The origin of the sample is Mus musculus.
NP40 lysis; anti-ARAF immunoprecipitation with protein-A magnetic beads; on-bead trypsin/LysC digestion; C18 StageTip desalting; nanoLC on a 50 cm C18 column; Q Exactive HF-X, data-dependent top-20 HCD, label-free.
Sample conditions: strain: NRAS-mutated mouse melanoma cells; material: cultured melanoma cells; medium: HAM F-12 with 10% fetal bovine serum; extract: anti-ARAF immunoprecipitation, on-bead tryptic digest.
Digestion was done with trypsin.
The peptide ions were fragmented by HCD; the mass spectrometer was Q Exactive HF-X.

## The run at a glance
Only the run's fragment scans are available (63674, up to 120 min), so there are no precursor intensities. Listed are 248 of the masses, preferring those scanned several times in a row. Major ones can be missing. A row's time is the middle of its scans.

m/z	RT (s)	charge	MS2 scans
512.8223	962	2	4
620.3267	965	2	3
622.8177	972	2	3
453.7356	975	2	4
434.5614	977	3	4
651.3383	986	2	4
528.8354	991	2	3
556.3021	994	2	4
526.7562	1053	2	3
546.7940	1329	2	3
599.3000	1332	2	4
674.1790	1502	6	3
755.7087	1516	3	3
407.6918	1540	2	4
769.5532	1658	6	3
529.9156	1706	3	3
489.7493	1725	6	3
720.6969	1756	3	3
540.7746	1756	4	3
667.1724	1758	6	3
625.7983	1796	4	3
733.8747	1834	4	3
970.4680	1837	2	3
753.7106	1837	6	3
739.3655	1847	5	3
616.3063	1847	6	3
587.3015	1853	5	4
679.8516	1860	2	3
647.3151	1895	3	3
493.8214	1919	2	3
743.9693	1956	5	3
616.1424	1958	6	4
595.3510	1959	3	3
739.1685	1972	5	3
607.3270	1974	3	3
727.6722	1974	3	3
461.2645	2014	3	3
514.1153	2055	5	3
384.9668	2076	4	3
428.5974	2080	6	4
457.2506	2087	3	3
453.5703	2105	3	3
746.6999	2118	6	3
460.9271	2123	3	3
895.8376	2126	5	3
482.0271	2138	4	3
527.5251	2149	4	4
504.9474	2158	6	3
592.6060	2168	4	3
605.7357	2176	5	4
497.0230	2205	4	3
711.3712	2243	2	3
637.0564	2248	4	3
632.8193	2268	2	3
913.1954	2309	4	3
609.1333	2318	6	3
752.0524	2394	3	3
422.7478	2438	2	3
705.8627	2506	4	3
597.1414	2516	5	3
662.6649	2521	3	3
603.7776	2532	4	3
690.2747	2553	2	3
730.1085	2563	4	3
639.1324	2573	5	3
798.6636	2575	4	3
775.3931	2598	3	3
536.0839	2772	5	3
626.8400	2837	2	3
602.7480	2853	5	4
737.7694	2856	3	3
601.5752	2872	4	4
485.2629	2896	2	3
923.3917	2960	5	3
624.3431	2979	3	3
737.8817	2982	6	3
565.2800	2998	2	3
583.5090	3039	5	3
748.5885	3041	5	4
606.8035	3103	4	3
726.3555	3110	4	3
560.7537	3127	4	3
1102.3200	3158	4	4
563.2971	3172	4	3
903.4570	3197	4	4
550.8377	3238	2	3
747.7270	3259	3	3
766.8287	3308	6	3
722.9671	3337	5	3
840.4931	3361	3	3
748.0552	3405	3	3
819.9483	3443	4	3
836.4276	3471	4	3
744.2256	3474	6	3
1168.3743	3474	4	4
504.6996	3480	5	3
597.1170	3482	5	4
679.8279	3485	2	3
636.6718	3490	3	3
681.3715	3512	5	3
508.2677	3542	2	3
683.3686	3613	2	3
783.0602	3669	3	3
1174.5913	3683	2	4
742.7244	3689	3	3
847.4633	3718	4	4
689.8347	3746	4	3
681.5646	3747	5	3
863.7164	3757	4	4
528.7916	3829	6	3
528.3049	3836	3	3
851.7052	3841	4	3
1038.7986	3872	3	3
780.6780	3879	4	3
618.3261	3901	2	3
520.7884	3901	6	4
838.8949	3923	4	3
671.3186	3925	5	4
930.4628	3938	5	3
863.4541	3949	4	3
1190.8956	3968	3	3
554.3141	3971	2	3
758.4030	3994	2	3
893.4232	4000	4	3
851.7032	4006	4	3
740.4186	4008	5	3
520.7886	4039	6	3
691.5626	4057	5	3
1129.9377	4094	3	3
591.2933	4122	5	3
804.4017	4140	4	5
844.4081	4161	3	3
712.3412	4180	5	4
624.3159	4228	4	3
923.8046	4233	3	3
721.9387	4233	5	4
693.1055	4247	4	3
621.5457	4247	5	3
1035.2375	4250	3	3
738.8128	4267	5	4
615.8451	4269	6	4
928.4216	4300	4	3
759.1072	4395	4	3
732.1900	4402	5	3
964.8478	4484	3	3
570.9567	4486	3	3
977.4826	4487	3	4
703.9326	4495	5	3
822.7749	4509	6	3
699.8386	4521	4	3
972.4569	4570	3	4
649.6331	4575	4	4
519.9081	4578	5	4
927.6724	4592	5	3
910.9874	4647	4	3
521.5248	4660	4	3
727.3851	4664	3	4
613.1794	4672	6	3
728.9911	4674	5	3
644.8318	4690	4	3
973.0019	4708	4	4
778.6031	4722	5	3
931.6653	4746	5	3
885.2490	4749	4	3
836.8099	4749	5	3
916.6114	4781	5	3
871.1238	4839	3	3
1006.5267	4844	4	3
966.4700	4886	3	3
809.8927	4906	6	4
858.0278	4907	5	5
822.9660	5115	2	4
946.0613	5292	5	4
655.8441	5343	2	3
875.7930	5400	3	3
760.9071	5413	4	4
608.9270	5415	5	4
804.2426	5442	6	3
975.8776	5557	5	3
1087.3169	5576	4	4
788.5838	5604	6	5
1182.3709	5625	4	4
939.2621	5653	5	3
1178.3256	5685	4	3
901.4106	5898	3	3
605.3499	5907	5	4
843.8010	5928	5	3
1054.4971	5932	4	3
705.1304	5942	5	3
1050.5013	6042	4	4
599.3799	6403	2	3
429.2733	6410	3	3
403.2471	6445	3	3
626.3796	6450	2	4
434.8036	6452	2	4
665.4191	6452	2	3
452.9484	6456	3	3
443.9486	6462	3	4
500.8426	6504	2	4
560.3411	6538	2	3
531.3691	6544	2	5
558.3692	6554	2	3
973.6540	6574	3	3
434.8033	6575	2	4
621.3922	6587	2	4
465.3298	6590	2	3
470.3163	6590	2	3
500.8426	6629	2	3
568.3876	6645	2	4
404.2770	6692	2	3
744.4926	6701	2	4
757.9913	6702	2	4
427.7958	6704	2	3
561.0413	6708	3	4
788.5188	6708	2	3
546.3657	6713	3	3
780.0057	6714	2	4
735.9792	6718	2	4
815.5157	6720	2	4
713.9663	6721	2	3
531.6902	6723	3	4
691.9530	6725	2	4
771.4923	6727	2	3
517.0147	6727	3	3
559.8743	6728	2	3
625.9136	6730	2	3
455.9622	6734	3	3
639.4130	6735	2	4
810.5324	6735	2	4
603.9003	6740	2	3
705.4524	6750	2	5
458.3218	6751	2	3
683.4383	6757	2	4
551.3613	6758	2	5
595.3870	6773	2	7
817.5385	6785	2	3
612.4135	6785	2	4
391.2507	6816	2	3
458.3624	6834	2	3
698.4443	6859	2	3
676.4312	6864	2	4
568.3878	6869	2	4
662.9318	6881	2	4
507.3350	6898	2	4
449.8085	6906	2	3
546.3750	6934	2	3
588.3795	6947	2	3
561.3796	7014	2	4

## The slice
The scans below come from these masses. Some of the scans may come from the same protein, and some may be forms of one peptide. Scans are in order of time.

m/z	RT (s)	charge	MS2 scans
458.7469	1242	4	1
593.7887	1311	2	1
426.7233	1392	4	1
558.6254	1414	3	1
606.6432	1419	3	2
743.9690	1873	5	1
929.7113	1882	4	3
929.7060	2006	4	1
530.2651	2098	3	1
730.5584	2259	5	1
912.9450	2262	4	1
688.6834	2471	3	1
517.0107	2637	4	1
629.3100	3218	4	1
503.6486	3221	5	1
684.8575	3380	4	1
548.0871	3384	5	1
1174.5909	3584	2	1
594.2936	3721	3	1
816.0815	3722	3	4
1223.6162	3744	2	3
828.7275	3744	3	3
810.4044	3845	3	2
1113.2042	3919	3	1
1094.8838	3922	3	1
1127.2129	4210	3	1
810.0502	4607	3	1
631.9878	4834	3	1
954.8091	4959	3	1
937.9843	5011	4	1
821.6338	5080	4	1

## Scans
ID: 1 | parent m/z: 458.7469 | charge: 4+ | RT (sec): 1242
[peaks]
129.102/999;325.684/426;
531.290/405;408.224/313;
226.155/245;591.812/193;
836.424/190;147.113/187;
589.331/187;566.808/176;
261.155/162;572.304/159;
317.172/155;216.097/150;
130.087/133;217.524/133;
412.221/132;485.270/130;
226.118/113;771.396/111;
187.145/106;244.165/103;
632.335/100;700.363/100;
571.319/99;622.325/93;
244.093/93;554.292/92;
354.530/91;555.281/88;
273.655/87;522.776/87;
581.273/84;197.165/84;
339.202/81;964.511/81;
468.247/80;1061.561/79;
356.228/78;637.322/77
Plausible peptides: {"KLNESQAPKADNKFNK": "medium, 75%"}
From: Immunoglobulin G-binding protein A (spa, P38507, Staphylococcus aureus), a common contaminant, if the peptide is right
Assigned peaks: y1 = 147.113; y2 = 261.155; y3 = 408.224; y5 2+ = 325.684; y7 = 836.424; y8 = 964.511; y9 = 1061.561; y9 2+ = 531.290; y9 3+ = 354.530; y10 2+ = 566.808; b3 = 356.228; b4 = 485.270; b5 = 572.304; b6 = 700.363; b7 = 771.396; b11 2+ = 591.812; y1-H2O = 129.102; y1-NH3 = 130.087; y5-NH3 2+ = 317.172; y9-NH3 2+ = 522.776; y11-NH3 2+ = 622.325; b3-NH3 = 339.202; b4-NH3 = 468.247; b5-H2O = 554.292; b5-NH3 = 555.281; int. SQ = 216.097; int. PK = 226.155; int. NE = 244.093; int. PKAD = 412.221

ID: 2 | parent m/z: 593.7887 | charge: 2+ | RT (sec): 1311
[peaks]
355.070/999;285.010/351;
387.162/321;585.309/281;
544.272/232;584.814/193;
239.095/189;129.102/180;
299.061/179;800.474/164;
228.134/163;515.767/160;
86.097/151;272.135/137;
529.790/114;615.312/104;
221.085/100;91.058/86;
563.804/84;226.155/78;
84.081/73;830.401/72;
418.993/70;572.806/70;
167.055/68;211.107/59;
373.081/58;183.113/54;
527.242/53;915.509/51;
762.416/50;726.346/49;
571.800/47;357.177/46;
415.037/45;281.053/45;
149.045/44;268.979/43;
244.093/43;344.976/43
Plausible peptides: {"LNESQAPKADN": "fairly high, 90%"}
From: Immunoglobulin G-binding protein A (spa, P38507, Staphylococcus aureus), a common contaminant
Assigned peaks: y5 = 544.272; y6 = 615.312; y8 = 830.401; b2 = 228.134; b3 = 357.177; y5-NH3 = 527.242; y7-NH3 = 726.346; b2-NH3 = 211.107; immonium K-NH3 = 84.081; immonium L/I = 86.097

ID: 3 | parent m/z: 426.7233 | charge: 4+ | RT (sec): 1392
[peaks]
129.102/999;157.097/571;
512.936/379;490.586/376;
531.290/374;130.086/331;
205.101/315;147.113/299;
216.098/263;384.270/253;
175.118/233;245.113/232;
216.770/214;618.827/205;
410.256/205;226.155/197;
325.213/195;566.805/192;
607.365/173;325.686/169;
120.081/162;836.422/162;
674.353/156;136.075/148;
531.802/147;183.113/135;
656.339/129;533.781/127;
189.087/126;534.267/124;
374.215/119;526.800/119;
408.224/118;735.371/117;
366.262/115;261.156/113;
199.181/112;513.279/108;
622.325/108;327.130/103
Plausible peptides: {"LNESQAPKADNKFNK": "high, 99%"}
From: Immunoglobulin G-binding protein A (spa, P38507, Staphylococcus aureus), a common contaminant
Assigned peaks: y1 = 147.113; y2 = 261.156; y3 = 408.224; y5 2+ = 325.686; y7 = 836.422; y9 2+ = 531.290; y10 2+ = 566.805; y12 2+ = 674.353; y1-H2O = 129.102; y1-NH3 = 130.086; y11-NH3 2+ = 622.325; immonium F = 120.081

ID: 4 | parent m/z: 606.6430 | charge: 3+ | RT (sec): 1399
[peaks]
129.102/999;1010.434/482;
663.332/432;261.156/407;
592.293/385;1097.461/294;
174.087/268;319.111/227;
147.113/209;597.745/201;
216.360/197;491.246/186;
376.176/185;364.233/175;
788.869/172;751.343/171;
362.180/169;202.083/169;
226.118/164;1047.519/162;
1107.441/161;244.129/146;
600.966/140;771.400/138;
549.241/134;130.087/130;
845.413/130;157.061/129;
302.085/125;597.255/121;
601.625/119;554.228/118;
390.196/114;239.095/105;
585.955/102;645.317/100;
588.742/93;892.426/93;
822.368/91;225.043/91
Plausible peptides: {"KLNESQAPKADNNFNK": "fairly high, 90%"}
From: Immunoglobulin G-binding protein A (spa, P38507, Staphylococcus aureus), a common contaminant
Assigned peaks: y1 = 147.113; y2 = 261.156; y6 = 751.343; y6 2+ = 376.176; y7 = 822.368; y9 = 1047.519; y14 2+ = 788.869; y15 2+ = 845.413; b7 = 771.400; y1-H2O = 129.102; y1-NH3 = 130.087; y2-NH3 = 244.129; precursor-NH3 3+ = 600.966

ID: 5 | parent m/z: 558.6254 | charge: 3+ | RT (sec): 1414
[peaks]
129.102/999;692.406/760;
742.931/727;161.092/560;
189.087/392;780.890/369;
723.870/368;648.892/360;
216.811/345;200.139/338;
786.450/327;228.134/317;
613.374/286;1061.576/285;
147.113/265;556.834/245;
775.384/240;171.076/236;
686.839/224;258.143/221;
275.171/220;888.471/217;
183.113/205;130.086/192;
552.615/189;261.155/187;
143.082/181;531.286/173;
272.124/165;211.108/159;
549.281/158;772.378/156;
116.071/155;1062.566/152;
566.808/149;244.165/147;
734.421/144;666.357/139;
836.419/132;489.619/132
Plausible peptides: {"LNDAQAPKADNKFNK": "high, 99%"}
From: Immunoglobulin G-binding protein A (spa, P38507, Staphylococcus aureus), a common contaminant
Assigned peaks: y1 = 147.113; y2 = 261.155; y7 = 836.419; y9 = 1061.576; y9 2+ = 531.286; y10 2+ = 566.808; y12 2+ = 666.357; y13 2+ = 723.870; y14 2+ = 780.890; b2 = 228.134; y1-H2O = 129.102; y1-NH3 = 130.086; y14-NH3 2+ = 772.378; b2-NH3 = 211.108; a2 = 200.139; precursor-H2O 3+ = 552.615

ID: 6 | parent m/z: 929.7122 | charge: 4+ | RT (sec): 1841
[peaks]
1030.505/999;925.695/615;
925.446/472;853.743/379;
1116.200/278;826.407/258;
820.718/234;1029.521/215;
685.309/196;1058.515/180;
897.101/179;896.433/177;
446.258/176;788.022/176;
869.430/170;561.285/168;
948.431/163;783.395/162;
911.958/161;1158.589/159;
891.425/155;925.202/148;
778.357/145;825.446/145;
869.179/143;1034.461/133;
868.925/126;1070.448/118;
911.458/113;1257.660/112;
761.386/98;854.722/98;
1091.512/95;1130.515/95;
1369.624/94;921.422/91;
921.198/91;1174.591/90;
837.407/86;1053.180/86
Plausible peptides: {"EDGNKPGKEDGNKPGKEDGNGVHVVKPGDTVN[+0.9840]DIAK": "fairly high, 90%"}
From: Immunoglobulin G-binding protein A (spa, P38507, Staphylococcus aureus), a common contaminant
Assigned peaks: y4 = 446.258; y5 = 561.285; y7 = 761.386; y10 = 1030.505; y11 = 1158.589; y12 = 1257.660; y16 2+ = 825.446; b8 = 826.407; b10 = 1070.448; b13 = 1369.624; b13 2+ = 685.309; b18 2+ = 948.431; precursor-H2O 4+ = 925.202; precursor-NH3 4+ = 925.446; precursor-NH3 4+ iso1 = 925.695

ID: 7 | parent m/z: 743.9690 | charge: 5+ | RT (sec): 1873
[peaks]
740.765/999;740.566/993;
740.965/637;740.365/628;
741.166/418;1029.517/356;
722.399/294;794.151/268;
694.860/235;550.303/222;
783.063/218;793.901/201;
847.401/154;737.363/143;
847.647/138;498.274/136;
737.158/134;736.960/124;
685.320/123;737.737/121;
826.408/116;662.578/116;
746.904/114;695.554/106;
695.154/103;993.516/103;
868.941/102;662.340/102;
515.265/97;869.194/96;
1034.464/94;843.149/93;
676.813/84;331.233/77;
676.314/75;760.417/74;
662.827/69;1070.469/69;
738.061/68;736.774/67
Plausible peptides: {"EDGNKPGKEDGNKPGKEDGN[+0.9840]GVHVVKPGDTVNDIAK": "low, 50%"}
From: Immunoglobulin G-binding protein A (spa, P38507, Staphylococcus aureus), a common contaminant, if the peptide is right
Assigned peaks: y3 = 331.233; y7 = 760.417; y10 = 1029.517; y10 2+ = 515.265; y14 2+ = 746.904; y14 3+ = 498.274; y16 3+ = 550.303; y23 3+ = 783.063; y34 5+ = 695.154; b8 = 826.408; b10 = 1070.469; b13 2+ = 685.320; b20 2+ = 1034.464; b13-H2O 2+ = 676.314; b13-NH3 2+ = 676.813; precursor-H2O 5+ = 740.365; precursor-NH3 5+ = 740.566; precursor-NH3 5+ iso1 = 740.765; precursor-NH3 5+ iso2 = 740.965; precursor-NH3 5+ iso3 = 741.166

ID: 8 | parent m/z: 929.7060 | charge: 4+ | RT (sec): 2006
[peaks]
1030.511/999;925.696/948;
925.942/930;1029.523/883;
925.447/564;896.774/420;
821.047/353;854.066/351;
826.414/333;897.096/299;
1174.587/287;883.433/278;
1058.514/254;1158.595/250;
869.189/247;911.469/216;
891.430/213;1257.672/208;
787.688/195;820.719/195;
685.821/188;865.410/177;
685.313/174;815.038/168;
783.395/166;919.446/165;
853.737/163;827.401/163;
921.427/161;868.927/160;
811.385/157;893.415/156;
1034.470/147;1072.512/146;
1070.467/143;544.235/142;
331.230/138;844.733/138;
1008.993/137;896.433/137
Plausible peptides: {"EDGNKPGKEDGNKPGKEDGNGVHVVKPGDTVN[+0.9840]DIAK": "very low, 35%", "EDGNKPGKEDGNKPGKEDGN[+0.9840]GVHVVKPGDTVNDIAK": "very low, 15%"}
From: Immunoglobulin G-binding protein A (spa, P38507, Staphylococcus aureus), a common contaminant, if the peptide is right
Assigned peaks for the leading candidate: y3 = 331.230; y10 = 1030.511; y11 = 1158.595; y12 = 1257.672; b5 = 544.235; b8 = 826.414; b10 = 1070.467; b13 2+ = 685.313; precursor-NH3 4+ = 925.447; b13 2+ iso1 = 685.821; precursor-NH3 4+ iso1 = 925.696; precursor-NH3 4+ iso2 = 925.942

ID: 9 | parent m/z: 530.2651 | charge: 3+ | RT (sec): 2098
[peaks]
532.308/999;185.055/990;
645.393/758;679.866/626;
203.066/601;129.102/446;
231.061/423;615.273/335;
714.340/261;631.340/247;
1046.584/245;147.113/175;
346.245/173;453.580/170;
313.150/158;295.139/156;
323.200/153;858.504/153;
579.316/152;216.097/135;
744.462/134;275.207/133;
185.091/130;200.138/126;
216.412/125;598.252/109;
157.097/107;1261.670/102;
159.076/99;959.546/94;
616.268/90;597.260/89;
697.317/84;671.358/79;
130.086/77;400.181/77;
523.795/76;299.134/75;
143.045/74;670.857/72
Plausible peptides: {"DDPSQSTNVLGEAKK": "high, 99%"}
From: Immunoglobulin G-binding protein A (spa, P38507, Staphylococcus aureus), a common contaminant
Assigned peaks: y1 = 147.113; y2 = 275.207; y3 = 346.245; y5 = 532.308; y6 = 645.393; y6 2+ = 323.200; y7 = 744.462; y8 = 858.504; y9 = 959.546; y10 = 1046.584; y10 2+ = 523.795; y12 = 1261.670; y12 2+ = 631.340; y13 2+ = 679.866; y13 3+ = 453.580; b2 = 231.061; y1-H2O = 129.102; y1-NH3 = 130.086; y11-NH3 2+ = 579.316; y13-H2O 2+ = 670.857; y13-NH3 2+ = 671.358; a2 = 203.066; int. PS-CO = 157.097; int. PS = 185.091; int. AK = 200.138; int. SQ = 216.097; int. PSQ-H2O = 295.139; int. PSQ = 313.150; int. PSQS = 400.181; int. PSQSTN = 615.273

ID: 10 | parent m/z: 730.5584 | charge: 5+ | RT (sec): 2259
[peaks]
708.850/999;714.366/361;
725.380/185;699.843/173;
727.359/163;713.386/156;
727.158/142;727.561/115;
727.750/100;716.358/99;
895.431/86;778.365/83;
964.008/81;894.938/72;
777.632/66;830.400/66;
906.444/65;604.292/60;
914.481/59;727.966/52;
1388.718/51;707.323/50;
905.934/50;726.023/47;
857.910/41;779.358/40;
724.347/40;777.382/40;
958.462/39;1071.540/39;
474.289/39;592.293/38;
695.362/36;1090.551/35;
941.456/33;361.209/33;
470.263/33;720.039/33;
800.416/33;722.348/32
Plausible peptides: {"EDGNKPGKEDGNGVHVVKPGDTVNDIAKAN[+0.9840]GTTADK": "low, 60%"}
From: Immunoglobulin G-binding protein A (spa, P38507, Staphylococcus aureus), a common contaminant, if the peptide is right
Assigned peaks: y6 = 592.293; y7 = 707.323; y8 = 778.365; y9 = 906.444; y18 2+ = 894.938; b23 3+ = 777.382; b17-H2O 2+ = 857.910; precursor-NH3 5+ = 727.158; precursor-NH3 5+ iso1 = 727.359; precursor-NH3 5+ iso2 = 727.561

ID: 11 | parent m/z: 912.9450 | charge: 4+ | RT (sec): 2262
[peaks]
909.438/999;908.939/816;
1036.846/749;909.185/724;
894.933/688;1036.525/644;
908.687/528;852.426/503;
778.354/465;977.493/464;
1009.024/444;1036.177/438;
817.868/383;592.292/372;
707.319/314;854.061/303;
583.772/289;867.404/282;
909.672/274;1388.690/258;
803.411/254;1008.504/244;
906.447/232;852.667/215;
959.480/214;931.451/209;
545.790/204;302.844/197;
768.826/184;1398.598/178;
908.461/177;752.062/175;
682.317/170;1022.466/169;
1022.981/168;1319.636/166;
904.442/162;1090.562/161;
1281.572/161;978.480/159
Plausible peptides: {"EDGNKPGKEDGNGVHVVKPGDTVNDIAKAN[+0.9840]GTTADK": "fairly high, 90%"}
From: Immunoglobulin G-binding protein A (spa, P38507, Staphylococcus aureus), a common contaminant
Assigned peaks: y6 = 592.292; y7 = 707.319; y8 = 778.354; y9 = 906.447; y10 = 977.493; y11 = 1090.562; y11 2+ = 545.790; y13 = 1319.636; y18 2+ = 894.933; y20 2+ = 1008.504; y24 3+ = 803.411; y10-H2O = 959.480; precursor-H2O 4+ = 908.461; precursor-NH3 4+ = 908.687; precursor-NH3 4+ iso1 = 908.939; precursor-NH3 4+ iso2 = 909.185; precursor-NH3 4+ iso3 = 909.438

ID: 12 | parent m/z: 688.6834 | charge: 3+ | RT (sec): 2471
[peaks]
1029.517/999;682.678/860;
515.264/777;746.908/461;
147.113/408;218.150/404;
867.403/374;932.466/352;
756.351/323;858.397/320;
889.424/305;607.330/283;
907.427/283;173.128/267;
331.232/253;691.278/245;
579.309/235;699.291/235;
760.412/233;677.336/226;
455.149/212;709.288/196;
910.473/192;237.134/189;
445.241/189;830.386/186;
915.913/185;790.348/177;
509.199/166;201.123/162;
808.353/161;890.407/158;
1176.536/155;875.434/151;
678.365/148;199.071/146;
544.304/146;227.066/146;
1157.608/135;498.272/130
Plausible peptides: {"EDGNGVHVVKPGDTVNDIAK": "high, 99%"}
From: Immunoglobulin G-binding protein A (spa, P38507, Staphylococcus aureus), a common contaminant
Assigned peaks: y1 = 147.113; y2 = 218.150; y3 = 331.232; y7 = 760.412; y8 = 875.434; y9 = 932.466; y10 = 1029.517; y10 2+ = 515.264; y11 = 1157.608; y11 2+ = 579.309; y14 2+ = 746.908; y18 2+ = 910.473; b7 = 709.288; b8 = 808.353; b9 = 907.427; b17 2+ = 867.403; y2-NH3 = 201.123; b2-H2O = 227.066; b5-H2O = 455.149; b7-H2O = 691.278; b8-H2O = 790.348; b9-H2O = 889.424; b9-NH3 = 890.407; b17-H2O 2+ = 858.397; precursor-H2O 3+ = 682.678; int. VH = 237.134

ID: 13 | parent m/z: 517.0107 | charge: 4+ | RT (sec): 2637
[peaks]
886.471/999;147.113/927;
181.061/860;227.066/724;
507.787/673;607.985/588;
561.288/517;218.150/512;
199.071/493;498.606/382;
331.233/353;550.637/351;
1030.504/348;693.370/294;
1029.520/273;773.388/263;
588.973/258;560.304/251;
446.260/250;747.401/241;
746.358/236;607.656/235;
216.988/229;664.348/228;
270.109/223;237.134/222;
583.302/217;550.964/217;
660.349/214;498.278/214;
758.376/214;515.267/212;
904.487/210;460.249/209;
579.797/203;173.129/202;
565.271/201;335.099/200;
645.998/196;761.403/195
Compared with scan 12, the neutral mass is about 0.99 Da heavier. Recurring here: scan 12's y1, y2 and y3. Shifted by that mass, divided by the ion's charge: that scan's y7 to 761.403, y10 to 1030.504, y11 2+ to 579.797, y14 2+ to 747.401.
Plausible peptides: {"EDGNGVHVVKPGDTVN[+0.9840]DIAK": "high, 98%"}
From: Immunoglobulin G-binding protein A (spa, P38507, Staphylococcus aureus), a common contaminant
Assigned peaks: y1 = 147.113; y2 = 218.150; y3 = 331.233; y4 = 446.260; y5 = 561.288; y6 = 660.349; y7 = 761.403; y10 = 1030.504; y11 2+ = 579.797; y14 2+ = 747.401; y14 3+ = 498.606; y16 3+ = 550.637; y18 3+ = 607.656; y19 3+ = 645.998; b2-H2O = 227.066; int. VH = 237.134; int. PGD = 270.109

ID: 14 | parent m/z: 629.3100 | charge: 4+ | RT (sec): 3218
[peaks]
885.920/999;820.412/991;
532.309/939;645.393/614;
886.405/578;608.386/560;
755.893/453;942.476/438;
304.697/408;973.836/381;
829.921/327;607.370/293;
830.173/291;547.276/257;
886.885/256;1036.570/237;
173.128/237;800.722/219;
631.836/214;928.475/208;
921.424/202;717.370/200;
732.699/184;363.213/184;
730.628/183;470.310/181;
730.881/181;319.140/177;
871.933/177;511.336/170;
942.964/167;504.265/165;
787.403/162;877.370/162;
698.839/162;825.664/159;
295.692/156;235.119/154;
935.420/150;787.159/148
Plausible peptides: {"NGFIQSLKDDPSQSTNVLGEAKK, carrying a calcium ion in place of two protons (+37.947 Da) at an undetermined site": "low, 40%"}
From: Immunoglobulin G-binding protein A (spa, P38507, Staphylococcus aureus), a common contaminant, if the peptide is right
Assigned peaks: y5 = 532.309; y6 = 645.393; y20 3+ = 732.699; y22 3+ = 800.722; b3 = 319.140; b17 2+ = 935.420; b16-NH3 2+ = 877.370

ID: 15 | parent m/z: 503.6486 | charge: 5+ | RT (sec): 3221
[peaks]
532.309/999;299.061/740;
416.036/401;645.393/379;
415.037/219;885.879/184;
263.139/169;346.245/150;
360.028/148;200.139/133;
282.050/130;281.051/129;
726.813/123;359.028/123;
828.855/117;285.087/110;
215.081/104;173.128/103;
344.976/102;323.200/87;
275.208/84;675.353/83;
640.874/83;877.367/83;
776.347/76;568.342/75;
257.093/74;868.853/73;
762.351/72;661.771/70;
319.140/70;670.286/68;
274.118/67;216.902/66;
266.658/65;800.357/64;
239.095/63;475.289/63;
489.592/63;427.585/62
Plausible peptides: {"NGFIQSLKDDPSQSTNVLGEAKK with a calcium ion in place of two protons (+37.947 Da) (unlocalised)": "low, 40%"}
From: Immunoglobulin G-binding protein A (spa, P38507, Staphylococcus aureus), a common contaminant, if the peptide is right
Assigned peaks: y2 = 275.208; y3 = 346.245; y4 = 475.289; y5 = 532.309; y5 2+ = 266.658; y6 = 645.393; y6 2+ = 323.200; b3 = 319.140; b15 2+ = 828.855; b16 2+ = 885.879; b16-NH3 2+ = 877.367

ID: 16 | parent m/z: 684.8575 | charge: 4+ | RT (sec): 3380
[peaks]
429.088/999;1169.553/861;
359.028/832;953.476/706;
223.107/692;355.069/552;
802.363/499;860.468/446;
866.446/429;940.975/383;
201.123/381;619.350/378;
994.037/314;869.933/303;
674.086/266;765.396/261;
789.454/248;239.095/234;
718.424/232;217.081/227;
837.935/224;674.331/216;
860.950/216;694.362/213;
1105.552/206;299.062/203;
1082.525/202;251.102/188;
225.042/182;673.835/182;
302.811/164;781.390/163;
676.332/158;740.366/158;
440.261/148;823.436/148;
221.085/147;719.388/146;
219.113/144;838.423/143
Plausible peptides: {"SYENQKPPFDAKNPFLAAVTTNRK": "fairly high, 90%"}
From: NADPH--cytochrome P450 reductase (Por, P37040)
Assigned peaks: y5 = 619.350; y6 = 718.424; y7 = 789.454; y18 2+ = 994.037; b2 = 251.102; b20 3+ = 740.366; a2 = 223.107
Likely interfering peptide: SLSESTATM[+15.9949]LWK (2+), giving b2 = 201.123; y5 = 694.362; y6 = 765.396; y7 = 866.446; y8 = 953.476; y10 = 1169.553

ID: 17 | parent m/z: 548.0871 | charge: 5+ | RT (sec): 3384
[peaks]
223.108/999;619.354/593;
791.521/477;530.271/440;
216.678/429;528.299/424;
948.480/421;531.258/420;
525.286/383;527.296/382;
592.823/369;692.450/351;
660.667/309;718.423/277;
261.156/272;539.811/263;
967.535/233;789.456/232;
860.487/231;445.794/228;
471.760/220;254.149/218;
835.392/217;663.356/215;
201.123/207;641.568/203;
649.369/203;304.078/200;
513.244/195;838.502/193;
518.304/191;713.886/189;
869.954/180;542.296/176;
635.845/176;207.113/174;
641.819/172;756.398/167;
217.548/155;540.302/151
Same neutral mass as scan 16, at another charge and at about the same time. Shared peaks include that scan's y5, y6 and y7.
Plausible peptides: {"SYENQKPPFDAKNPFLAAVTTNRK": "low, 60%"}
From: NADPH--cytochrome P450 reductase (Por, P37040), if the peptide is right
Assigned peaks: y4 = 518.304; y5 = 619.354; y6 = 718.423; y7 = 789.456; y8 = 860.487; a2 = 223.108

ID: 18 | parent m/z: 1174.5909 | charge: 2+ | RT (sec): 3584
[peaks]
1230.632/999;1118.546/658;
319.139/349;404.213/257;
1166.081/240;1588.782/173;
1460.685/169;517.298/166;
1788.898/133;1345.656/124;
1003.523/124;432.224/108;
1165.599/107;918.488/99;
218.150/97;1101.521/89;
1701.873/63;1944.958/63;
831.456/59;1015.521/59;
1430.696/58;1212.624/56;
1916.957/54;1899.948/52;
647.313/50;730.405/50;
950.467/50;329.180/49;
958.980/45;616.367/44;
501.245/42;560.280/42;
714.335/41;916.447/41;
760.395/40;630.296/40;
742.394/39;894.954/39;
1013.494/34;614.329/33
Plausible peptides: {"NGFIQSLKDDPSQSTNVLGEAK": "high, 99%"}
From: Immunoglobulin G-binding protein A (spa, P38507, Staphylococcus aureus), a common contaminant
Assigned peaks: y2 = 218.150; y4 = 404.213; y5 = 517.298; y6 = 616.367; y7 = 730.405; y8 = 831.456; y9 = 918.488; y12 = 1230.632; y13 = 1345.656; y14 = 1460.685; y15 = 1588.782; y16 = 1701.873; y17 = 1788.898; y17 2+ = 894.954; y18 = 1916.957; y18 2+ = 958.980; y19 2+ = 1015.521; b3 = 319.139; b4 = 432.224; b5 = 560.280; b6 = 647.313; b7 = 760.395; b9 = 1003.523; b10 = 1118.546; b13 = 1430.696; b17 2+ = 916.447; b18 = 1944.958; y3-H2O = 329.180; y12-H2O = 1212.624; y18-NH3 2+ = 950.467; b7-H2O = 742.394; precursor-NH3 2+ = 1166.081

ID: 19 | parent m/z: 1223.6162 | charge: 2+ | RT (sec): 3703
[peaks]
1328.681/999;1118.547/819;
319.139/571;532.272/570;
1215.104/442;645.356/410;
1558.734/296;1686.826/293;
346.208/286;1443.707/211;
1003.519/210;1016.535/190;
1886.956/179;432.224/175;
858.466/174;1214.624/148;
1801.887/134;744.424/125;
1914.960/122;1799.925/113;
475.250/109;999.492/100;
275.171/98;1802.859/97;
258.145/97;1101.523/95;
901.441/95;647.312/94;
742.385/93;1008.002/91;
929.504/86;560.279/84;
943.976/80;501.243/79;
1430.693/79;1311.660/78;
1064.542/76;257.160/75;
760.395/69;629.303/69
Plausible peptides: {"NGFIQSLKDDPSQSANVLGEAQK": "high, 99%"}
From: Immunoglobulin G-binding protein A (spa, P38507, Staphylococcus aureus), a common contaminant
Assigned peaks: y2 = 275.171; y3 = 346.208; y4 = 475.250; y5 = 532.272; y6 = 645.356; y7 = 744.424; y8 = 858.466; y9 = 929.504; y10 = 1016.535; y13 = 1328.681; y14 = 1443.707; y15 = 1558.734; y16 = 1686.826; y17 = 1799.925; y18 = 1886.956; y18 2+ = 943.976; y19 2+ = 1008.002; y20 2+ = 1064.542; b3 = 319.139; b4 = 432.224; b5 = 560.279; b6 = 647.312; b7 = 760.395; b9 = 1003.519; b10 = 1118.547; b13 = 1430.693; b17 2+ = 901.441; b18 = 1914.960; y2-H2O = 257.160; y2-NH3 = 258.145; y13-NH3 = 1311.660; b6-H2O = 629.303; b7-H2O = 742.385; b10-NH3 = 1101.523; precursor-NH3 2+ = 1215.104

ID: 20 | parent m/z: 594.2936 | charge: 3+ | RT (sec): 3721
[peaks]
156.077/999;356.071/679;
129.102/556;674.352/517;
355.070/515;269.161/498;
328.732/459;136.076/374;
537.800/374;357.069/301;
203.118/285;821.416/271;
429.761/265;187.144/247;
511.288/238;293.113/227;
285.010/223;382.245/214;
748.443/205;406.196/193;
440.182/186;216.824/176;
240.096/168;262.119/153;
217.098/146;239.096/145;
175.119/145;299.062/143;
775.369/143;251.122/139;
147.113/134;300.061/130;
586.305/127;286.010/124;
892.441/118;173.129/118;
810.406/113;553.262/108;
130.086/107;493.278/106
Plausible peptides: {"FNKEQQNAFYEILH": "high, 99%"}
From: Immunoglobulin G-binding protein A (spa, P38507, Staphylococcus aureus), a common contaminant
Assigned peaks: y1 = 156.077; y2 = 269.161; y3 = 382.245; y4 = 511.288; y5 = 674.352; y6 = 821.416; b2 = 262.119; b6 = 775.369; y4-H2O = 493.278; int. YEI = 406.196; int. FYE = 440.182; int. FYEI = 553.262; immonium Y = 136.076

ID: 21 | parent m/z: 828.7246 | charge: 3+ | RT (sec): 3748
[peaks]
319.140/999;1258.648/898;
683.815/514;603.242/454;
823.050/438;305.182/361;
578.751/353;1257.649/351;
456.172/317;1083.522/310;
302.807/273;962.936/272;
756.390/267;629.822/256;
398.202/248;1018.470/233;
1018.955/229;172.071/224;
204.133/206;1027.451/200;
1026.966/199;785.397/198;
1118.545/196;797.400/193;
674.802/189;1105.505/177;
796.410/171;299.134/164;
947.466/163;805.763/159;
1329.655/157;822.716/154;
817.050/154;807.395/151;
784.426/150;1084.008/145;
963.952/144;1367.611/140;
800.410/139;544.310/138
Plausible peptides: {"NGFIQSLKDDPSQSANVLGEAQK plus a calcium ion in place of two protons (+37.947 Da), site not determined": "low, 40%"}
From: Immunoglobulin G-binding protein A (spa, P38507, Staphylococcus aureus), a common contaminant, if the peptide is right
Assigned peaks: y20 2+ = 1083.522; b2 = 172.071; b3 = 319.140; b10 2+ = 578.751; b21 2+ = 1105.505; y19-NH3 2+ = 1018.470; precursor-H2O 3+ = 822.716; precursor-NH3 3+ = 823.050

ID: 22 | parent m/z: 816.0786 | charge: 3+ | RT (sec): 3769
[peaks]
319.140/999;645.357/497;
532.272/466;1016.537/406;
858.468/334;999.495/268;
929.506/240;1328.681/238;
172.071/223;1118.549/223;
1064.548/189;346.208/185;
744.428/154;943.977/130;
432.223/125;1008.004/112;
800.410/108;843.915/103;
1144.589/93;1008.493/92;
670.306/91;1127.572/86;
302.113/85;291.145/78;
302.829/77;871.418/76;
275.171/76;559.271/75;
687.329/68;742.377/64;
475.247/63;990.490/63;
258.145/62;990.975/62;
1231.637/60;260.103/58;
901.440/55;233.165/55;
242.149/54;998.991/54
The same neutral mass as scan 19, in a different charge state. Shared peaks include scan 19's y7, y8, y9, y10, y13, y18 2+, y19 2+ and y20 2+.
Plausible peptides: {"NGFIQSLKDDPSQSANVLGEAQK": "high, 99%"}
From: Immunoglobulin G-binding protein A (spa, P38507, Staphylococcus aureus), a common contaminant
Assigned peaks: y2 = 275.171; y3 = 346.208; y4 = 475.247; y5 = 532.272; y6 = 645.357; y7 = 744.428; y8 = 858.468; y9 = 929.506; y10 = 1016.537; y11 = 1144.589; y12 = 1231.637; y13 = 1328.681; y16 2+ = 843.915; y18 2+ = 943.977; y19 2+ = 1008.004; y20 2+ = 1064.548; b2 = 172.071; b3 = 319.140; b4 = 432.223; b10 = 1118.549; b17 2+ = 901.440; y2-NH3 = 258.145; y11-NH3 = 1127.572; y19-H2O 2+ = 998.991; b3-NH3 = 302.113; a3 = 291.145; int. IQ = 242.149

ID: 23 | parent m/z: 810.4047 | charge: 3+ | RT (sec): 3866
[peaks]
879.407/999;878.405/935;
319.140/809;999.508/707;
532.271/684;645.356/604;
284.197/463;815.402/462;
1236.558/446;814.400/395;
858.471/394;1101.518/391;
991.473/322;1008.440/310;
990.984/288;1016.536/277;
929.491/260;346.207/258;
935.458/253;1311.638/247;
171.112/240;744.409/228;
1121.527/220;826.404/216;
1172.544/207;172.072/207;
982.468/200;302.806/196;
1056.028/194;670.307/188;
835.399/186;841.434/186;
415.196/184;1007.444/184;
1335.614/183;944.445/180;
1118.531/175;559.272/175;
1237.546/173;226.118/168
Against scan 22, this peptide measures about 17.02 Da lighter. Recurring here: that scan's b3, b10, y3, y5, y6, y8, y9 and y10. Shifted by that mass, divided by the ion's charge: scan 22's y13 to 1311.638, y16 2+ to 835.399, y18 2+ to 935.458, y19 2+ to 999.508, y20 2+ to 1056.028.
Plausible peptides: {"NGFIQSLKDDPSQ[-17.0265]SANVLGEAQK": "low, 55%", "NGFIQSLKDDPSQSAN[-17.0265]VLGEAQK": "very low, 15%"}
From: Immunoglobulin G-binding protein A (spa, P38507, Staphylococcus aureus), a common contaminant, if the peptide is right
Assigned peaks for the leading candidate: y3 = 346.207; y5 = 532.271; y6 = 645.356; y8 = 858.471; y9 = 929.491; y10 = 1016.536; y13 = 1311.638; y16 2+ = 835.399; y18 2+ = 935.458; y19 2+ = 999.508; y20 2+ = 1056.028; b2 = 172.072; b3 = 319.140; b10 = 1118.531; y8-NH3 = 841.434; y16-H2O 2+ = 826.404; y19-NH3 2+ = 990.984; b4-NH3 = 415.196; b10-NH3 = 1101.518; int. LG = 171.112

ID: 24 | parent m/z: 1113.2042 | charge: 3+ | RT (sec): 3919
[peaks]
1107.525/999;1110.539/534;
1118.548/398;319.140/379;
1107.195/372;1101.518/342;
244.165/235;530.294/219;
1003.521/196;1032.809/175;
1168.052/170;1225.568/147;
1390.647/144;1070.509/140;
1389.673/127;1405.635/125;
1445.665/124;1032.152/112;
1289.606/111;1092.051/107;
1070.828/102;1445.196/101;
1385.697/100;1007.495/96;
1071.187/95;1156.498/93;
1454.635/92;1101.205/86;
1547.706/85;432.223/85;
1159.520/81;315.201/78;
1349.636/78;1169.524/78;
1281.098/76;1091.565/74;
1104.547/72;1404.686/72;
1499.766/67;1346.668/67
Plausible peptides: {"NGFIQSLKDDPSQSANVLGEAQKLNDSQAPK with a calcium ion in place of two protons (+37.947 Da) (unlocalised)": "low, 40%"}
From: Immunoglobulin G-binding protein A (spa, P38507, Staphylococcus aureus), a common contaminant, if the peptide is right
Assigned peaks: y2 = 244.165; y3 = 315.201; y5 = 530.294; y13 = 1385.697; y21 2+ = 1091.565; y22 2+ = 1168.052; y23 2+ = 1225.568; y24 2+ = 1289.606; y26 2+ = 1389.673; b3 = 319.140; b4 = 432.223; b9 = 1003.521; b10 = 1156.498; b22 2+ = 1169.524; b26 2+ = 1404.686; b29 2+ = 1547.706; y22-NH3 2+ = 1159.520; y27-NH3 2+ = 1445.196; b24-H2O 2+ = 1281.098; precursor-H2O 3+ = 1107.195; precursor-NH3 3+ = 1107.525

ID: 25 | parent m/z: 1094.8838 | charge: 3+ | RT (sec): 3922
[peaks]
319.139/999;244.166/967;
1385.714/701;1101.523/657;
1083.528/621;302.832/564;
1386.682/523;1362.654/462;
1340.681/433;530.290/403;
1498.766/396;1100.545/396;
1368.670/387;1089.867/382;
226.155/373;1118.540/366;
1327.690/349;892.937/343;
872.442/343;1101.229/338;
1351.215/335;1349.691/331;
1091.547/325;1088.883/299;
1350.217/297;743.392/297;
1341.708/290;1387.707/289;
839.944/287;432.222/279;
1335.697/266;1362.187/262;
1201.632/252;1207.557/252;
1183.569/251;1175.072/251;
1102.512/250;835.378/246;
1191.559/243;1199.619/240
Plausible peptides: {"NGFIQSLKDDPSQSAN[-17.0265]VLGEAQKLNDSQAPK": "very low, 15%", "NGFIQ[-17.0265]SLKDDPSQSANVLGEAQKLNDSQAPK": "very low, 10%", "NGFIQSLKDDPSQ[-17.0265]SANVLGEAQKLNDSQAPK": "very low, 5%"}
From: Immunoglobulin G-binding protein A (spa, P38507, Staphylococcus aureus), a common contaminant, if the peptide is right
Assigned peaks for the leading candidate: y2 = 244.166; y5 = 530.290; y8 = 872.442; y11 = 1199.619; y13 = 1385.714; y14 = 1498.766; y26 2+ = 1362.187; b3 = 319.139; b4 = 432.222; b10 = 1118.540; b17 2+ = 892.937; y2-H2O = 226.155; y13-NH3 = 1368.670; b10-H2O = 1100.545; b10-NH3 = 1101.523; precursor-H2O 3+ = 1088.883

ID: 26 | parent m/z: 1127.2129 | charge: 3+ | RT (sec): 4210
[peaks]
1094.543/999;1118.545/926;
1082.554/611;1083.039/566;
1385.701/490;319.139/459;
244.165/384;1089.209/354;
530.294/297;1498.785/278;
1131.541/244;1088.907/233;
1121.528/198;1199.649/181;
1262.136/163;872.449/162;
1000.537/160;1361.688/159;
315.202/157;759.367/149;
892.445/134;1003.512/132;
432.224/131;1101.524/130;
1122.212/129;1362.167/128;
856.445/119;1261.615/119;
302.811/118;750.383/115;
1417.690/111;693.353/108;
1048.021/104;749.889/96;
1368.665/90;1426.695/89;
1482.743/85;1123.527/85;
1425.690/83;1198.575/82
Relative to scan 19, this peptide measures about 933.40 Da heavier. Recurring here: scan 19's b3, b4, b9 and b10.
Plausible peptides: {"NGFIQSLKDDPS[+79.9663]QSANVLGEAQKLNDSQAPK": "low, 50%", "NGFIQSLKDDPSQS[+79.9663]ANVLGEAQKLNDSQAPK": "low, 45%"}
From: Immunoglobulin G-binding protein A (spa, P38507, Staphylococcus aureus), a common contaminant
Assigned peaks for the leading candidate: y2 = 244.165; y3 = 315.202; y5 = 530.294; y7 = 759.367; y8 = 872.449; y9 = 1000.537; y11 = 1199.649; y13 = 1385.701; y13 2+ = 693.353; y14 = 1498.785; y14 2+ = 749.889; y16 2+ = 856.445; y21 2+ = 1131.541; b3 = 319.139; b4 = 432.224; b9 = 1003.512; b10 = 1118.545; y13-NH3 = 1368.665; y21-H3PO4 2+ = 1082.554; y24-H3PO4 2+ = 1261.615; y26-H3PO4 2+ = 1361.688; b10-NH3 = 1101.524; b11-NH3 = 1198.575; b24-H3PO4 2+ = 1262.136; precursor-H3PO4 3+ = 1094.543; precursor-NH3 3+ = 1121.528

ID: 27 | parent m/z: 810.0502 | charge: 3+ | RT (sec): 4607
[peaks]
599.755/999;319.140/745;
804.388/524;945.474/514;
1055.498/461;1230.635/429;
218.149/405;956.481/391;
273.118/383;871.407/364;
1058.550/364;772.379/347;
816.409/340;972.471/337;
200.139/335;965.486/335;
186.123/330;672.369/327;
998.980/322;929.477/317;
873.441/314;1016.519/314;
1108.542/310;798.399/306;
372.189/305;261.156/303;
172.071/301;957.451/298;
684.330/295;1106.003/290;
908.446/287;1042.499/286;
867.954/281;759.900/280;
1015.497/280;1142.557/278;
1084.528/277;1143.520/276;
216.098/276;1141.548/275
Plausible peptides: {"NGFIQS[+79.9663]LKDDPSQSTNVLGEAK": "very low, 20%", "NGFIQSLKDDPSQS[+79.9663]TNVLGEAK": "very low, 5%"}
From: Immunoglobulin G-binding protein A (spa, P38507, Staphylococcus aureus), a common contaminant, if the peptide is right
Assigned peaks for the leading candidate: y2 = 218.149; y12 = 1230.635; y18 2+ = 998.980; y19 2+ = 1055.498; b2 = 172.071; b3 = 319.140; b10 2+ = 599.755; b20 2+ = 1106.003; y2-H2O = 200.139; precursor-NH3 3+ = 804.388

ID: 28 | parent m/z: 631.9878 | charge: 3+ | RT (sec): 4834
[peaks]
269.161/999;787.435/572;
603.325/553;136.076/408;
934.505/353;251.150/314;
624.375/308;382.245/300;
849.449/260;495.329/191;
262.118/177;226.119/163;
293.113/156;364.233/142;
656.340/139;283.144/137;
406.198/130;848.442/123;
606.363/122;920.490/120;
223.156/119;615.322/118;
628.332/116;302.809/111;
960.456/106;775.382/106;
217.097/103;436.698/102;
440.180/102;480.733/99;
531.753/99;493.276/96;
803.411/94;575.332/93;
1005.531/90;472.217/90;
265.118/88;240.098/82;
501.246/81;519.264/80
Compared with scan 20, this peptide measures about 113.08 Da heavier. The peaks in common include that scan's b2 and b6. Moved by the same mass: that scan's y1 to 269.161 (y2 here), y2 to 382.245 (y3 here), y3 to 495.329 (y4 here), y4 to 624.375 (y5 here), y5 to 787.435 (y6 here).
Plausible peptides: {"FNKEQQNAFYEILHL": "high, 99%"}
From: Immunoglobulin G-binding protein A (spa, P38507, Staphylococcus aureus), a common contaminant
Assigned peaks: y2 = 269.161; y3 = 382.245; y4 = 495.329; y5 = 624.375; y6 = 787.435; y7 = 934.505; y8 = 1005.531; b2 = 262.118; b4 = 519.264; b6 = 775.382; b8 = 960.456; b8 2+ = 480.733; y2-H2O = 251.150; y3-H2O = 364.233; y5-H2O = 606.363; y10-H2O 2+ = 615.322; b4-H2O = 501.246; b7-NH3 2+ = 436.698; b8-NH3 2+ = 472.217; int. YE-CO = 265.118; int. YE = 293.113; int. YEI = 406.198; int. FYE = 440.180; int. EILH = 493.276; immonium Y = 136.076

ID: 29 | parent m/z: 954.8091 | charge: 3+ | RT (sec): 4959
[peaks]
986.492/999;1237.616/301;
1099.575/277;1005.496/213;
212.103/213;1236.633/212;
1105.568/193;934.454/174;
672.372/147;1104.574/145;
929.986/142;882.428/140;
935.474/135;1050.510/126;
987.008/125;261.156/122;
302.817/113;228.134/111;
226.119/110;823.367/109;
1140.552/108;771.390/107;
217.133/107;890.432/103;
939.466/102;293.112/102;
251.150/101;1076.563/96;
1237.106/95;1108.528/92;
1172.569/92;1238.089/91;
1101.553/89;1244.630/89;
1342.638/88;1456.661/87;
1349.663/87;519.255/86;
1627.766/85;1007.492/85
Plausible peptides: {"FNKEQQN[+0.9840]AFYEILHLPNLTEEQR": "medium, 65%", "FNKEQQ[+0.9840]NAFYEILHLPNLTEEQR": "very low, 10%", "FNKEQ[+0.9840]QNAFYEILHLPNLTEEQR": "very low, 10%"}
From: Immunoglobulin G-binding protein A (spa, P38507, Staphylococcus aureus), a common contaminant
Assigned peaks for the leading candidate: y8 = 986.492; y9 = 1099.575; y10 = 1236.633; y16 2+ = 987.008; y19 2+ = 1172.569; y20 2+ = 1237.106; b4 = 519.255; b14 2+ = 882.428; y22-NH3 2+ = 1349.663

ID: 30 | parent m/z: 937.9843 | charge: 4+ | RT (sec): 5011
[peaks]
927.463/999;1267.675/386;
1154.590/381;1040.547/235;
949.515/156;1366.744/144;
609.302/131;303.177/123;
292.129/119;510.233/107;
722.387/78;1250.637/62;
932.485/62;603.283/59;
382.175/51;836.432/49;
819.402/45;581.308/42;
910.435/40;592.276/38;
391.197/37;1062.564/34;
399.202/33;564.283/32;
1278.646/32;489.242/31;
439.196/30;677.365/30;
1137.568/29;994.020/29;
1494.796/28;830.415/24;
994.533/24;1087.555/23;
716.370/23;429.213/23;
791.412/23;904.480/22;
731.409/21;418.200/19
Plausible peptides: {"FNKEQQNAFYEILHLPNLTEEQRNGFIQSLK": "low, 60%"}
From: Immunoglobulin G-binding protein A (spa, P38507, Staphylococcus aureus), a common contaminant, if the peptide is right
Assigned peaks: y17 2+ = 994.020; y18 2+ = 1062.564; y12-NH3 2+ = 716.370

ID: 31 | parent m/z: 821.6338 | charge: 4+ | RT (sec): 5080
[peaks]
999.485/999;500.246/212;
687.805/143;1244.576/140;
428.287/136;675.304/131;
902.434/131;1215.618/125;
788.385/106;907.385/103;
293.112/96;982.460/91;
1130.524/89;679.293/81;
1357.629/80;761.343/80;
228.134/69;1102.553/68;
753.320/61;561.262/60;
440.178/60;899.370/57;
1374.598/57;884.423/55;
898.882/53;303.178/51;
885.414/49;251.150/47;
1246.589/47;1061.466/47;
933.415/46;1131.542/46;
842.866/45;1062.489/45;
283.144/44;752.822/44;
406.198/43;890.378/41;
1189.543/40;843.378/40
Plausible peptides: {"ADNNFNKEQQNAFYEILNMPNLNEEQR": "high, 99%"}
From: Immunoglobulin G-binding protein A (spa, P38507, Staphylococcus aureus), a common contaminant
Assigned peaks: y2 = 303.178; y4 = 561.262; y5 = 675.304; y6 = 788.385; y7 = 902.434; y8 = 999.485; y8 2+ = 500.246; y9 = 1130.524; y10 = 1244.576; y11 = 1357.629; b8 = 933.415; b9 = 1061.466; b10 = 1189.543; b12 = 1374.598; b12 2+ = 687.805; b13 2+ = 761.343; b14 2+ = 842.866; b15 2+ = 907.385; y7-H2O = 884.423; y7-NH3 = 885.414; y8-NH3 = 982.460; b12-NH3 2+ = 679.293; b13-NH3 2+ = 752.822; b15-NH3 2+ = 898.882; int. LN = 228.134; int. YE = 293.112; int. YEI = 406.198; int. FYE = 440.178; b13-NH3 2+ iso1 = 753.320

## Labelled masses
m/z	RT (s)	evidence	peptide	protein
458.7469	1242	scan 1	KLNESQAPKADNKFNK (uncertain)	spa of Staphylococcus aureus, a contaminant, if the peptide is right
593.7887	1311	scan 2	LNESQAPKADN	spa of Staphylococcus aureus, a contaminant
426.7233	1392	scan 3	LNESQAPKADNKFNK	spa of Staphylococcus aureus, a contaminant
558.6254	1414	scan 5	LNDAQAPKADNKFNK	spa of Staphylococcus aureus, a contaminant
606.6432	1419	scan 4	KLNESQAPKADNNFNK	spa of Staphylococcus aureus, a contaminant
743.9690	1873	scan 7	EDGNKPGKEDGNKPGKEDGN[+0.9840]GVHVVKPGDTVNDIAK (only a guess)	spa of Staphylococcus aureus, a contaminant, if the peptide is right
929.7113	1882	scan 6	EDGNKPGKEDGNKPGKEDGNGVHVVKPGDTVN[+0.9840]DIAK	spa of Staphylococcus aureus, a contaminant
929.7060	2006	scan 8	EDGNKPGKEDGNKPGKEDGNGVHVVKPGDTVN[+0.9840]DIAK (only a guess)	spa of Staphylococcus aureus, a contaminant, if the peptide is right
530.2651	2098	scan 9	DDPSQSTNVLGEAKK	spa of Staphylococcus aureus, a contaminant
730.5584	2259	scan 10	EDGNKPGKEDGNGVHVVKPGDTVNDIAKAN[+0.9840]GTTADK (uncertain)	spa of Staphylococcus aureus, a contaminant, if the peptide is right
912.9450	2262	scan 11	EDGNKPGKEDGNGVHVVKPGDTVNDIAKAN[+0.9840]GTTADK	spa of Staphylococcus aureus, a contaminant
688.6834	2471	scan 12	EDGNGVHVVKPGDTVNDIAK	spa of Staphylococcus aureus, a contaminant
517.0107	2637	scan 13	EDGNGVHVVKPGDTVN[+0.9840]DIAK	spa of Staphylococcus aureus, a contaminant
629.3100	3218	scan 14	NGFIQSLKDDPSQSTNVLGEAKK with a calcium ion in place of two protons (+37.947 Da) (unlocalised) (only a guess)	spa of Staphylococcus aureus, a contaminant, if the peptide is right
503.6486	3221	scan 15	NGFIQSLKDDPSQSTNVLGEAKK and a calcium ion in place of two protons (+37.947 Da), position not fixed by the fragments (only a guess)	spa of Staphylococcus aureus, a contaminant, if the peptide is right
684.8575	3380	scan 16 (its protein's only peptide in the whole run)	SYENQKPPFDAKNPFLAAVTTNRK	Por (rests on one peptide)
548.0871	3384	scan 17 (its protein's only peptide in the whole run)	SYENQKPPFDAKNPFLAAVTTNRK (uncertain)	Por, if the peptide is right (rests on one peptide)
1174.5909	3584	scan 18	NGFIQSLKDDPSQSTNVLGEAK	spa of Staphylococcus aureus, a contaminant
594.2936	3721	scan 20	FNKEQQNAFYEILH	spa of Staphylococcus aureus, a contaminant
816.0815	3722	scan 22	NGFIQSLKDDPSQSANVLGEAQK	spa of Staphylococcus aureus, a contaminant
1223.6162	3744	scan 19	NGFIQSLKDDPSQSANVLGEAQK	spa of Staphylococcus aureus, a contaminant
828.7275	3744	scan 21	NGFIQSLKDDPSQSANVLGEAQK with a calcium ion in place of two protons (+37.947 Da); the site is not settled (only a guess)	spa of Staphylococcus aureus, a contaminant, if the peptide is right
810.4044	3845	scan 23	NGFIQSLKDDPSQ[-17.0265]SANVLGEAQK (uncertain)	spa of Staphylococcus aureus, a contaminant, if the peptide is right
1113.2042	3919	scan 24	NGFIQSLKDDPSQSANVLGEAQKLNDSQAPK plus a calcium ion in place of two protons (+37.947 Da), site not determined (only a guess)	spa of Staphylococcus aureus, a contaminant, if the peptide is right
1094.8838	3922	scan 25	NGFIQSLKDDPSQSAN[-17.0265]VLGEAQKLNDSQAPK (only a guess)	spa of Staphylococcus aureus, a contaminant, if the peptide is right
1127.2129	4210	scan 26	NGFIQSLKDDPS[+79.9663]QSANVLGEAQKLNDSQAPK (site uncertain)	spa of Staphylococcus aureus, a contaminant
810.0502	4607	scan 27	NGFIQS[+79.9663]LKDDPSQSTNVLGEAK (only a guess)	spa of Staphylococcus aureus, a contaminant, if the peptide is right
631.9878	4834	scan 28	FNKEQQNAFYEILHL	spa of Staphylococcus aureus, a contaminant
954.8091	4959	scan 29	FNKEQQN[+0.9840]AFYEILHLPNLTEEQR (site uncertain)	spa of Staphylococcus aureus, a contaminant
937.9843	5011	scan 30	FNKEQQNAFYEILHLPNLTEEQRNGFIQSLK (uncertain)	spa of Staphylococcus aureus, a contaminant, if the peptide is right
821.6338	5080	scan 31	ADNNFNKEQQNAFYEILNMPNLNEEQR	spa of Staphylococcus aureus, a contaminant

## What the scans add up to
- Scans 2, 3, 4, 5, 6, 9, 11, 12, 13, 18, 19, 20, 22, 26, 28, 29 and 31: 15 peptides of Immunoglobulin G-binding protein A (spa, P38507, Staphylococcus aureus), a common contaminant. These scans cover residues 62-92, 123-180, 204-230, 262-296 and 393-436 of its 508 residues. Scans 1, 7, 8, 10, 14, 15, 21, 23, 24, 25, 27 and 30 may belong here too.